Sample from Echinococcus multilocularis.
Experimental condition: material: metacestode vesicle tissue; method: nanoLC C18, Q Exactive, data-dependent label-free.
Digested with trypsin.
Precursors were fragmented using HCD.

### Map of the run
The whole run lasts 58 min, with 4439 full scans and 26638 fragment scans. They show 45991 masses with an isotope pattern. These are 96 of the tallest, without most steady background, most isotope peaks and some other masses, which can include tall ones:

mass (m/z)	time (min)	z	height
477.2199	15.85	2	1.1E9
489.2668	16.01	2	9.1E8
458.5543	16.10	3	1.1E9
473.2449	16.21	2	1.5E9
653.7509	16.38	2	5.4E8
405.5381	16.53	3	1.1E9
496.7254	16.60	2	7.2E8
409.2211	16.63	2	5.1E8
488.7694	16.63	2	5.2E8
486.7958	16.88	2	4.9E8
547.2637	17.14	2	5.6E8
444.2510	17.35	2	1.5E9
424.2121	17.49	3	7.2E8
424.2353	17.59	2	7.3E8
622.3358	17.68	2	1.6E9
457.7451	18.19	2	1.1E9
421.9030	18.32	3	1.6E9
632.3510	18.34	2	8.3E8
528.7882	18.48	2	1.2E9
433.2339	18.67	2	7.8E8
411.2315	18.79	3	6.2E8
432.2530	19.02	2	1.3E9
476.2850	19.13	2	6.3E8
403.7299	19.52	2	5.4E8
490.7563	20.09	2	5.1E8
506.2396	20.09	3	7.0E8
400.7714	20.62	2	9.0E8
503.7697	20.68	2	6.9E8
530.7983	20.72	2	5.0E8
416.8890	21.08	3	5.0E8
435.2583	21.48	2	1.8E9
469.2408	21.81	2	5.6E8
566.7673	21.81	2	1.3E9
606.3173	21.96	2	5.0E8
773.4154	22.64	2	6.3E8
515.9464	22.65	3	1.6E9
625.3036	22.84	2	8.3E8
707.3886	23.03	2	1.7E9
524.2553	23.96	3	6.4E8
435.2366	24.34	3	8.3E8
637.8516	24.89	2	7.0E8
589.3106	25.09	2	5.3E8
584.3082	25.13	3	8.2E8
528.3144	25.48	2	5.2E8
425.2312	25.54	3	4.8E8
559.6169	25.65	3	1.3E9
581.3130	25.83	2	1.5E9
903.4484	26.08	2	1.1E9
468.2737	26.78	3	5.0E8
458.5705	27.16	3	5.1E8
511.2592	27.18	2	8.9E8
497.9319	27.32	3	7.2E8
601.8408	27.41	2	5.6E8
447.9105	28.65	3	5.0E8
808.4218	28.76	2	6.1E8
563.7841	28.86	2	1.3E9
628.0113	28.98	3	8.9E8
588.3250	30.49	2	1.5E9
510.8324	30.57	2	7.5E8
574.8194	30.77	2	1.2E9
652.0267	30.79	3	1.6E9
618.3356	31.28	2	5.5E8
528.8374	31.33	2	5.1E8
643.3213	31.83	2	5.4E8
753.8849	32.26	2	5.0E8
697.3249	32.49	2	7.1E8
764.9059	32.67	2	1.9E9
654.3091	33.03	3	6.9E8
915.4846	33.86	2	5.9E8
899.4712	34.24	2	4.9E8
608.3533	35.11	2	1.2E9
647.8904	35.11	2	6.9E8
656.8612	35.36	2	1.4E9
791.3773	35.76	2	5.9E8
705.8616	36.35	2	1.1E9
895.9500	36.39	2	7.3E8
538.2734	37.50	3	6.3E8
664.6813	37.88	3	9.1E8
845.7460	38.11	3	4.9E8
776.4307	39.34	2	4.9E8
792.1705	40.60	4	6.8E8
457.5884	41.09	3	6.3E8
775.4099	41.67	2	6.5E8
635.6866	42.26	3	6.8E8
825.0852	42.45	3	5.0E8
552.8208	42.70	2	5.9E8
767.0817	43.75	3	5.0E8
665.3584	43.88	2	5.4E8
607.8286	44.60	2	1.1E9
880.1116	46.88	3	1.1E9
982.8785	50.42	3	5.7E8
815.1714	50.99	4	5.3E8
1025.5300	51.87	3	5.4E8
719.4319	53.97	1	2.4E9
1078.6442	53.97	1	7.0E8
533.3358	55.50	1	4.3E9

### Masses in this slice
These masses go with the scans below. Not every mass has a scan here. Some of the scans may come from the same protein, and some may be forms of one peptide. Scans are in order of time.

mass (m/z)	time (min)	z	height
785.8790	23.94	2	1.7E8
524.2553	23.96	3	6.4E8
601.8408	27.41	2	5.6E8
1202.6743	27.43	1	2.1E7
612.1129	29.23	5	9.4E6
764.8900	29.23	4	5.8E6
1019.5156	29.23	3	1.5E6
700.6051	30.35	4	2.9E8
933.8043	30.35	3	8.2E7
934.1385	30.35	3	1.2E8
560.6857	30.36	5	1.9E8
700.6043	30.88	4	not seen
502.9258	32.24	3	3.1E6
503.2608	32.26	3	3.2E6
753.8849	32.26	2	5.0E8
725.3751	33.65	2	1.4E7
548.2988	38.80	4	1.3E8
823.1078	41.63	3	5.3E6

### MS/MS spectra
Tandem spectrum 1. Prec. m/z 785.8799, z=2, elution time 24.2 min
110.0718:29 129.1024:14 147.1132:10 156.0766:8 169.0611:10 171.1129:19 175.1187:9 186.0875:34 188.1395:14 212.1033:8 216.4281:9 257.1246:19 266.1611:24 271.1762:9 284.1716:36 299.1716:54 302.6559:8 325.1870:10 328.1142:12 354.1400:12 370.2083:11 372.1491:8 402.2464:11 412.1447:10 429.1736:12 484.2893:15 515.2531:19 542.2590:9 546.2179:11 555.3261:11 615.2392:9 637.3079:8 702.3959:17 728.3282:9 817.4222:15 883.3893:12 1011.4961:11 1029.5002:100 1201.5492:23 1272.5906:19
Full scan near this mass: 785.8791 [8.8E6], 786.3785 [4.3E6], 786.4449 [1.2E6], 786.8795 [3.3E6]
Fragment assignments: 147.11 (y1), 284.17 (y2), 484.29 (y4), 555.33 (y5), 702.40 (y6), 817.42 (y7), 1029.50 (y9), 515.25 (y9++), 1201.55 (y11), 1272.59 (y12), 171.11 (b2), 299.17 (b3), 370.21 (b4), 542.26 (b6), 129.10 (y1-H2O), 266.16 (y2-H2O), 1011.50 (y9-H2O), 271.18 (a3), 186.09 (int(GQ)), 257.12 (int(GQA)), 328.11 (int(DPD)), 372.15 (int(QAGD)), 546.22 (int(PDDFA)), 110.07 (imm(H))
Proposed peptides:
* IGQAGDPDDFASIHK (prob. 0.99)

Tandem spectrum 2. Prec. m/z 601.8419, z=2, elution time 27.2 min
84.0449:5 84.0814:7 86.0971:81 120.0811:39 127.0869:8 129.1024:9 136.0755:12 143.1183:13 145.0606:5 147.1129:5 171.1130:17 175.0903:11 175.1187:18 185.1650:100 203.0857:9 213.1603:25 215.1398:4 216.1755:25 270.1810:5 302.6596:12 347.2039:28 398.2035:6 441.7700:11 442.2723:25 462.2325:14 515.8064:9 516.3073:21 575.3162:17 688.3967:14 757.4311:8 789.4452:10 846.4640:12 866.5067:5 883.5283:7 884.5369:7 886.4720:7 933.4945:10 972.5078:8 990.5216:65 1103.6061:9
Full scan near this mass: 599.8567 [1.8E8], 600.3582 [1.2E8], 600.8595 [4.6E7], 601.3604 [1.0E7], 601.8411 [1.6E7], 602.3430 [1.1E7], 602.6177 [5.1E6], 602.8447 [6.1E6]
Fragment assignments: 175.12 (y1), 347.20 (y3), 462.23 (y4), 575.32 (y5), 688.40 (y6), 789.45 (y7), 846.46 (y8), 933.49 (y9), 990.52 (y10), 1103.61 (y11), 213.16 (b2), 270.18 (b3), 972.51 (y10-H2O), 185.17 (a2), 143.12 (int(LG-CO)), 145.06 (int(GS)), 171.11 (int(LG)), 215.14 (int(TL)), 86.10 (imm(L/I))
Proposed peptides:
* VLGSGTLIDTAR (prob. 0.99)

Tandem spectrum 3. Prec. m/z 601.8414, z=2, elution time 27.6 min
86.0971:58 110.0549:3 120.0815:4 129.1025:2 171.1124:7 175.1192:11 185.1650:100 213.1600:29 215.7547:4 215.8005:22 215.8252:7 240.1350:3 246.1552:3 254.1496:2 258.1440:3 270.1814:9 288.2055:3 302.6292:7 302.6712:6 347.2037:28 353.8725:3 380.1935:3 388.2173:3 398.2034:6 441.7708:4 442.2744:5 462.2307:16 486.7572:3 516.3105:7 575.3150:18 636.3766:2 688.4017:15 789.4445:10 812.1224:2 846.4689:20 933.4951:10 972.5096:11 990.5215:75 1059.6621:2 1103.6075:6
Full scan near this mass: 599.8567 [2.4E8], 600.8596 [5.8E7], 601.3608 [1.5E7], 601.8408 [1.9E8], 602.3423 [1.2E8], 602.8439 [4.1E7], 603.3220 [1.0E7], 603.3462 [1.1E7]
Same precursor as scan 2 and at about the same time. Recurring here: that scan's y4, y5, y6, y7, y8, y9, y10 and y11.
Fragment assignments: 175.12 (y1), 246.16 (y2), 347.20 (y3), 462.23 (y4), 575.32 (y5), 688.40 (y6), 789.44 (y7), 846.47 (y8), 933.50 (y9), 990.52 (y10), 1103.61 (y11), 213.16 (b2), 270.18 (b3), 972.51 (y10-H2O), 486.76 (y10-H2O++), 185.17 (a2), 171.11 (int(LG)), 240.14 (int(LGS-H2O)), 258.14 (int(LGS)), 86.10 (imm(L/I))
Proposed peptides:
* VLGSGTLIDTAR (prob. 0.99)

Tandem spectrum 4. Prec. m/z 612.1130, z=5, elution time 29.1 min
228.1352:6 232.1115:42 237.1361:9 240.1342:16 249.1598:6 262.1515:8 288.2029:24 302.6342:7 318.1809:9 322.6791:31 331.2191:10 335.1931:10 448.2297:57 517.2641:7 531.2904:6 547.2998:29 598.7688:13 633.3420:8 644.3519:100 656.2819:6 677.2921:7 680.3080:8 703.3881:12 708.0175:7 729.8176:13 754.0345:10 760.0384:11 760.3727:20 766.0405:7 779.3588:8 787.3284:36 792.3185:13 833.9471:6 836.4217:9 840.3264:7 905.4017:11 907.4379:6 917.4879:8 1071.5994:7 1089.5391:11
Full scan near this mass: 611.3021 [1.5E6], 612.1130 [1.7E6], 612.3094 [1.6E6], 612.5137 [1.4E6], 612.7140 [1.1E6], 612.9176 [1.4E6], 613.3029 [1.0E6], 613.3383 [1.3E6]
Fragment assignments: 262.15 (y2), 448.23 (y3), 547.30 (y4), 644.35 (y5), 322.68 (y5++), 917.49 (y8), 1089.54 (y10), 907.44 (y17-NH3++), 240.13 (b2-H2O), 703.39 (b6-H2O), 1071.60 (b10-H2O), 633.34 (b12-H2O++), 228.14 (int(LN)), 237.14 (int(VH))
Proposed peptides:
* EKLNVHPSAIHGYVVGEHGDSSVPVWSR (prob. 0.60)

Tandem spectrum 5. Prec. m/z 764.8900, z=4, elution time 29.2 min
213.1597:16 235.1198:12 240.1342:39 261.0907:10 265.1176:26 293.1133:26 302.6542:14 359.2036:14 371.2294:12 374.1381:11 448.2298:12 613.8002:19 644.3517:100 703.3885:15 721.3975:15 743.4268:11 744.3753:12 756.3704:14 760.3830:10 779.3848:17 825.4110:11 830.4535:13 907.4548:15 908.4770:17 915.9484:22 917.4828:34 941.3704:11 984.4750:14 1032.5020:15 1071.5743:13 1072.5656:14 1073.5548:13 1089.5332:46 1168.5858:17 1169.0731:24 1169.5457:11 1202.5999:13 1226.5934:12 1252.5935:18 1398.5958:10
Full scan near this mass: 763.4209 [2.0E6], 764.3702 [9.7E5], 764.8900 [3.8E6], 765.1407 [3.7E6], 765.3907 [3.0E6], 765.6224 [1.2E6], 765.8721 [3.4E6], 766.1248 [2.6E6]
Fragment assignments: 448.23 (y3), 644.35 (y5), 743.43 (y6), 830.45 (y7), 917.48 (y8), 1032.50 (y9), 1089.53 (y10), 1226.59 (y11), 613.80 (y11++), 756.37 (y14++), 915.95 (y17++), 984.48 (y18++), 1168.59 (y22++), 779.38 (y22+++), 371.23 (b3), 721.40 (b6), 240.13 (b2-H2O), 703.39 (b6-H2O), 1072.57 (b10-NH3), 907.45 (b17-NH3++), 760.38 (precursor-H2O++++), 235.12 (int(HP))
Proposed peptides:
* EKLNVHPSAIHGYVVGEHGDSSVPVWSR (prob. 0.90)

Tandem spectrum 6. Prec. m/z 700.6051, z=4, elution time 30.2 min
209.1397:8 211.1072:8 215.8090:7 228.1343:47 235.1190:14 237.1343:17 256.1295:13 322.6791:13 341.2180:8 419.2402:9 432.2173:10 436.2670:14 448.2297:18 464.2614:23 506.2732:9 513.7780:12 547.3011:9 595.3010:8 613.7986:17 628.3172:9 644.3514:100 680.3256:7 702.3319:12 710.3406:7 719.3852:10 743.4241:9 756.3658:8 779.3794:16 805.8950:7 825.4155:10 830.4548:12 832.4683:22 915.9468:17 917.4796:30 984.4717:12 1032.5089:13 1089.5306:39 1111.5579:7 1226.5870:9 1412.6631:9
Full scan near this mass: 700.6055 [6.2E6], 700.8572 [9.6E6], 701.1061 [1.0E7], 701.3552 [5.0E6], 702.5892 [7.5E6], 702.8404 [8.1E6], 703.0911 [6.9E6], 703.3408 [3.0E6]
Against scan 5, the neutral mass is about 257.14 Da lighter. Recurring here: scan 5's y9, y10, y11, y11++, y14++, y17++, y18++ and y22+++. Shifted by that mass: scan 5's b6 to 464.26 (b4 here).
Fragment assignments: 448.23 (y3), 547.30 (y4), 644.35 (y5), 322.68 (y5++), 743.42 (y6), 830.45 (y7), 917.48 (y8), 1032.51 (y9), 1089.53 (y10), 1226.59 (y11), 613.80 (y11++), 1412.66 (y13), 756.37 (y14++), 805.90 (y15++), 915.95 (y17++), 984.47 (y18++), 779.38 (y22+++), 228.13 (b2), 464.26 (b4), 719.39 (b7), 832.47 (b8), 513.78 (b10++), 595.30 (b11++), 628.32 (b18+++), 211.11 (b2-NH3), 436.27 (a4), 209.14 (int(VH-CO)), 235.12 (int(HP)), 237.13 (int(VH)), 256.13 (int(PSA)), 506.27 (int(PSAIH))
Proposed peptides:
* LNVHPSAIHGYVVGEHGDSSVPVWSR (prob. 0.99)

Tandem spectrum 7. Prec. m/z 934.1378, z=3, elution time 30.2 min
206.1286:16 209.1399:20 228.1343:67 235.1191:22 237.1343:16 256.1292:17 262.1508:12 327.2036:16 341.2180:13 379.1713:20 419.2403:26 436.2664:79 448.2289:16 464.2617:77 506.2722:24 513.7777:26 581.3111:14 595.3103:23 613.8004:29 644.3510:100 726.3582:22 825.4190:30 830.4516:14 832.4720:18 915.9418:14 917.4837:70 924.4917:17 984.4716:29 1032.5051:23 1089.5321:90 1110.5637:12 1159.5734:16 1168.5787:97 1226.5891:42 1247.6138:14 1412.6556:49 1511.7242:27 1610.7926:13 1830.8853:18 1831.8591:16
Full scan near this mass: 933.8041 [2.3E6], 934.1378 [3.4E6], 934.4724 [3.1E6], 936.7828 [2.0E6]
Fragment assignments: 262.15 (y2), 448.23 (y3), 644.35 (y5), 830.45 (y7), 917.48 (y8), 1032.51 (y9), 1089.53 (y10), 1226.59 (y11), 613.80 (y11++), 1412.66 (y13), 1511.72 (y14), 1610.79 (y15), 1830.89 (y17), 915.94 (y17++), 984.47 (y18++), 1168.58 (y22++), 228.13 (b2), 327.20 (b3), 464.26 (b4), 832.47 (b8), 513.78 (b10++), 595.31 (b11++), 1159.57 (y22-H2O++), 436.27 (a4), 209.14 (int(VH-CO)), 235.12 (int(HP)), 237.13 (int(VH)), 256.13 (int(PSA)), 506.27 (int(PSAIH))
Proposed peptides:
* LNVHPSAIHGYVVGEHGDSSVPVWSR isolated at M+1 (prob. 0.99)

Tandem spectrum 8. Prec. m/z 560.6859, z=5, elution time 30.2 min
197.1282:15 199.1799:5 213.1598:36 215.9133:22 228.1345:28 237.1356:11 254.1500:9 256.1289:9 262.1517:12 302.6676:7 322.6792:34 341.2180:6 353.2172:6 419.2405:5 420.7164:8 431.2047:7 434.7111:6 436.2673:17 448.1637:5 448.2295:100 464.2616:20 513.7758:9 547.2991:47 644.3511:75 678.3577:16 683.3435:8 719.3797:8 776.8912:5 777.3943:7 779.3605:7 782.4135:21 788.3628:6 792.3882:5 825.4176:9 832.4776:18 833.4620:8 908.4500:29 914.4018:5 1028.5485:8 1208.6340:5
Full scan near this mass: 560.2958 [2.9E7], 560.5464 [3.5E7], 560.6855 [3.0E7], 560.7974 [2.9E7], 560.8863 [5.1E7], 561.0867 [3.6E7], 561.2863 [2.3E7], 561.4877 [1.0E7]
The same neutral mass as scan 6, in a different charge state and at about the same time. The peaks in common include that scan's b2, b4, b7, b10++, y3, y4, y5 and y5++.
Fragment assignments: 262.15 (y2), 448.23 (y3), 547.30 (y4), 644.35 (y5), 322.68 (y5++), 228.13 (b2), 464.26 (b4), 719.38 (b7), 513.78 (b10++), 431.20 (y3-NH3), 436.27 (a4), 197.13 (int(VP)), 237.14 (int(VH)), 256.13 (int(PSA))
Proposed peptides:
* LNVHPSAIHGYVVGEHGDSSVPVWSR (prob. 0.90)

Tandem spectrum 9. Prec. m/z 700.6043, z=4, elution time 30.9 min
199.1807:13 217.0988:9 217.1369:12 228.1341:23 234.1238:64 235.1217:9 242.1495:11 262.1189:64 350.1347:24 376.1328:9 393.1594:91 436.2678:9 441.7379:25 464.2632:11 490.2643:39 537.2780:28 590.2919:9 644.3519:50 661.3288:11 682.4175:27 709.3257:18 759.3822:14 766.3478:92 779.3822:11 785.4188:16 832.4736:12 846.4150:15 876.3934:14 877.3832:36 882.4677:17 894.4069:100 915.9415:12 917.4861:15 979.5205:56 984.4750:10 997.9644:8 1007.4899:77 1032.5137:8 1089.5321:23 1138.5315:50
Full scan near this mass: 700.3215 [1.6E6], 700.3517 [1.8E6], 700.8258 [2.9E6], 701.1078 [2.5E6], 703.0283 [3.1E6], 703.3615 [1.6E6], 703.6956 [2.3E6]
The same precursor as scan 6. Recurring here: scan 6's b8, y5, y8, y9, y10, y17++, y18++ and y22+++.
Fragment assignments: 644.35 (y5), 917.49 (y8), 1032.51 (y9), 1089.53 (y10), 915.94 (y17++), 984.48 (y18++), 779.38 (y22+++), 228.13 (b2), 464.26 (b4), 832.47 (b8), 436.27 (a4)
Proposed peptides:
* LNVHPSAIHGYVVGEHGDSSVPVWSR (prob. 0.90)

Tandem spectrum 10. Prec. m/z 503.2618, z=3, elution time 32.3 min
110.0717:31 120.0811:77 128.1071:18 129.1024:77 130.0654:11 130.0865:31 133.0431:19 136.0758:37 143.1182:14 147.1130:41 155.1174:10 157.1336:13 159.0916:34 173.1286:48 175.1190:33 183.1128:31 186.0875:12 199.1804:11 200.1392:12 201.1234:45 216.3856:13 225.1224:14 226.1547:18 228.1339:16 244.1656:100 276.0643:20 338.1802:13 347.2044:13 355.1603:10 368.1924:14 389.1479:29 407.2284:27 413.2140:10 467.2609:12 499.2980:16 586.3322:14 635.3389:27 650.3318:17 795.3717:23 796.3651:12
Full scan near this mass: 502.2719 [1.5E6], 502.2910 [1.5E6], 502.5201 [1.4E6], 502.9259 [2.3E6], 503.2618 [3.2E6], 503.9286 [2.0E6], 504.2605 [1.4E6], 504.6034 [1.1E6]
Fragment assignments: 147.11 (y1), 244.17 (y2), 407.23 (y3), 635.34 (y5), 795.37 (y6), 201.12 (b2), 129.10 (y1-H2O), 130.09 (y1-NH3), 226.15 (y2-H2O), 183.11 (b2-H2O), 467.26 (b6-H2O), 173.13 (a2), 186.09 (int(AN)), 200.14 (int(NL-CO)), 228.13 (int(NL)), 276.06 (int(C[Carbamidomethyl]D)), 389.15 (int(LC[Carbamidomethyl]D)), 133.04 (imm(C(cam))), 136.08 (imm(Y))
Proposed peptides:
* VTVGGANLC[Carbamidomethyl]DIYPK isolated at M+1 (prob. 0.90)

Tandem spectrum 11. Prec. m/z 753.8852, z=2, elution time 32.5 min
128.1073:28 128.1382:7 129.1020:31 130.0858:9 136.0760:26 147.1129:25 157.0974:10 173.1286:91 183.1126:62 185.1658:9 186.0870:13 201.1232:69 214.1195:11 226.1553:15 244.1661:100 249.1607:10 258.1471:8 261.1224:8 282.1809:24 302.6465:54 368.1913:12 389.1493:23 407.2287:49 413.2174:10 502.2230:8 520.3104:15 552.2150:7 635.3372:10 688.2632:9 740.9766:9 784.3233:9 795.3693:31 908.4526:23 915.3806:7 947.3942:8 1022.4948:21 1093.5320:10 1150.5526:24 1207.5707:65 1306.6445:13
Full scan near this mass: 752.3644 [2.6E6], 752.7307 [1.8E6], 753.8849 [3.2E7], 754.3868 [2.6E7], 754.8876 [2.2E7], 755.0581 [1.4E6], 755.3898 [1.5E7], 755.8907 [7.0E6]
Fragment assignments: 147.11 (y1), 244.17 (y2), 407.23 (y3), 520.31 (y4), 635.34 (y5), 795.37 (y6), 908.45 (y7), 1022.49 (y8), 1093.53 (y9), 1150.55 (y10), 1207.57 (y11), 1306.64 (y12), 201.12 (b2), 129.10 (y1-H2O), 130.09 (y1-NH3), 226.16 (y2-H2O), 183.11 (b2-H2O), 282.18 (b3-H2O), 173.13 (a2), 157.10 (int(VG)), 186.09 (int(AN)), 214.12 (int(VGG)), 261.12 (int(YP)), 389.15 (int(LC[Carbamidomethyl]D)), 552.22 (int(C[Carbamidomethyl]DIY)), 136.08 (imm(Y))
Proposed peptides:
* VTVGGANLC[Carbamidomethyl]DIYPK (prob. 0.99)

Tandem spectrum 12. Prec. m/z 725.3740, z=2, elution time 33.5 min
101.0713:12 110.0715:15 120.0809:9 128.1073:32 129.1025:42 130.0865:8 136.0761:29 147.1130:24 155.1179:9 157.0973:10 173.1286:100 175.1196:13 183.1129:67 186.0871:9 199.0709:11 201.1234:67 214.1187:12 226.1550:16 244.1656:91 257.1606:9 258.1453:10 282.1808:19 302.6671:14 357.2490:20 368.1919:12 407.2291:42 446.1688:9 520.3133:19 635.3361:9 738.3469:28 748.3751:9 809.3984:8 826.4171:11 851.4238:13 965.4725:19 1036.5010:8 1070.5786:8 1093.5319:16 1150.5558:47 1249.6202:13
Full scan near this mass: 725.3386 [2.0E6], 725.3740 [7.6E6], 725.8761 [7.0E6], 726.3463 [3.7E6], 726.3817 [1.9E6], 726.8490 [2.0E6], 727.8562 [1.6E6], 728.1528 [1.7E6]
Relative to scan 11, this peptide measures about 57.02 Da lighter. Shared peaks include scan 11's b2, y1, y2, y3, y4 and y5. Moved by the same mass: that scan's y6 to 738.35, y7 to 851.42, y8 to 965.47, y9 to 1036.50, y10 to 1093.53.
Fragment assignments: 147.11 (y1), 244.17 (y2), 407.23 (y3), 520.31 (y4), 635.34 (y5), 738.35 (y6), 851.42 (y7), 965.47 (y8), 1036.50 (y9), 1093.53 (y10), 1150.56 (y11), 1249.62 (y12), 201.12 (b2), 129.10 (y1-H2O), 130.09 (y1-NH3), 226.16 (y2-H2O), 183.11 (b2-H2O), 282.18 (b3-H2O), 173.13 (a2), 157.10 (int(VG)), 186.09 (int(AN)), 214.12 (int(VGG)), 258.15 (int(TVG)), 446.17 (int(NLCD)), 136.08 (imm(Y))
Proposed peptides:
* VTVGGANLCDIYPK (prob. 0.99)

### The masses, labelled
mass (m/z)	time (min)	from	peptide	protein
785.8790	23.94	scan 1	IGQAGDPDDFASIHK	L-lactate dehydrogenase (U6HPC6)
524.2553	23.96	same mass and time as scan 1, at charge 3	IGQAGDPDDFASIHK	L-lactate dehydrogenase (U6HPC6)
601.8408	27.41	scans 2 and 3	VLGSGTLIDTAR	L-lactate dehydrogenase (U6HPC6)
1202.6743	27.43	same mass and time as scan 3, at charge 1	VLGSGTLIDTAR	L-lactate dehydrogenase (U6HPC6)
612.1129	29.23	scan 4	EKLNVHPSAIHGYVVGEHGDSSVPVWSR (uncertain)	L-lactate dehydrogenase (U6HPC6), if the peptide is right
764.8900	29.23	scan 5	EKLNVHPSAIHGYVVGEHGDSSVPVWSR	L-lactate dehydrogenase (U6HPC6)
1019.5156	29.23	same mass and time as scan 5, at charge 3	EKLNVHPSAIHGYVVGEHGDSSVPVWSR	L-lactate dehydrogenase (U6HPC6)
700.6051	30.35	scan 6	LNVHPSAIHGYVVGEHGDSSVPVWSR	L-lactate dehydrogenase (U6HPC6)
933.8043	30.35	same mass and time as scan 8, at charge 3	LNVHPSAIHGYVVGEHGDSSVPVWSR	L-lactate dehydrogenase (U6HPC6)
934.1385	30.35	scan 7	LNVHPSAIHGYVVGEHGDSSVPVWSR isolated at M+1	L-lactate dehydrogenase (U6HPC6)
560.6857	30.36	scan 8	LNVHPSAIHGYVVGEHGDSSVPVWSR	L-lactate dehydrogenase (U6HPC6)
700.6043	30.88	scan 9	LNVHPSAIHGYVVGEHGDSSVPVWSR	L-lactate dehydrogenase (U6HPC6)
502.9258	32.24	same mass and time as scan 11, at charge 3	VTVGGANLC[Carbamidomethyl]DIYPK	L-lactate dehydrogenase (U6HPC6)
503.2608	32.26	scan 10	VTVGGANLC[Carbamidomethyl]DIYPK isolated at M+1	L-lactate dehydrogenase (U6HPC6)
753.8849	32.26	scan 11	VTVGGANLC[Carbamidomethyl]DIYPK	L-lactate dehydrogenase (U6HPC6)
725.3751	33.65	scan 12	VTVGGANLCDIYPK	L-lactate dehydrogenase (U6HPC6)
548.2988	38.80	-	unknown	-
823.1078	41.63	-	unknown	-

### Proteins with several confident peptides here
- Scans 1, 2, 3, 5, 6, 7, 8, 9, 10, 11 and 12: 5 peptides of L-lactate dehydrogenase (U6HPC6). These scans cover residues 155-166 and 173-229 of its 329 residues. Scan 4 may belong here too.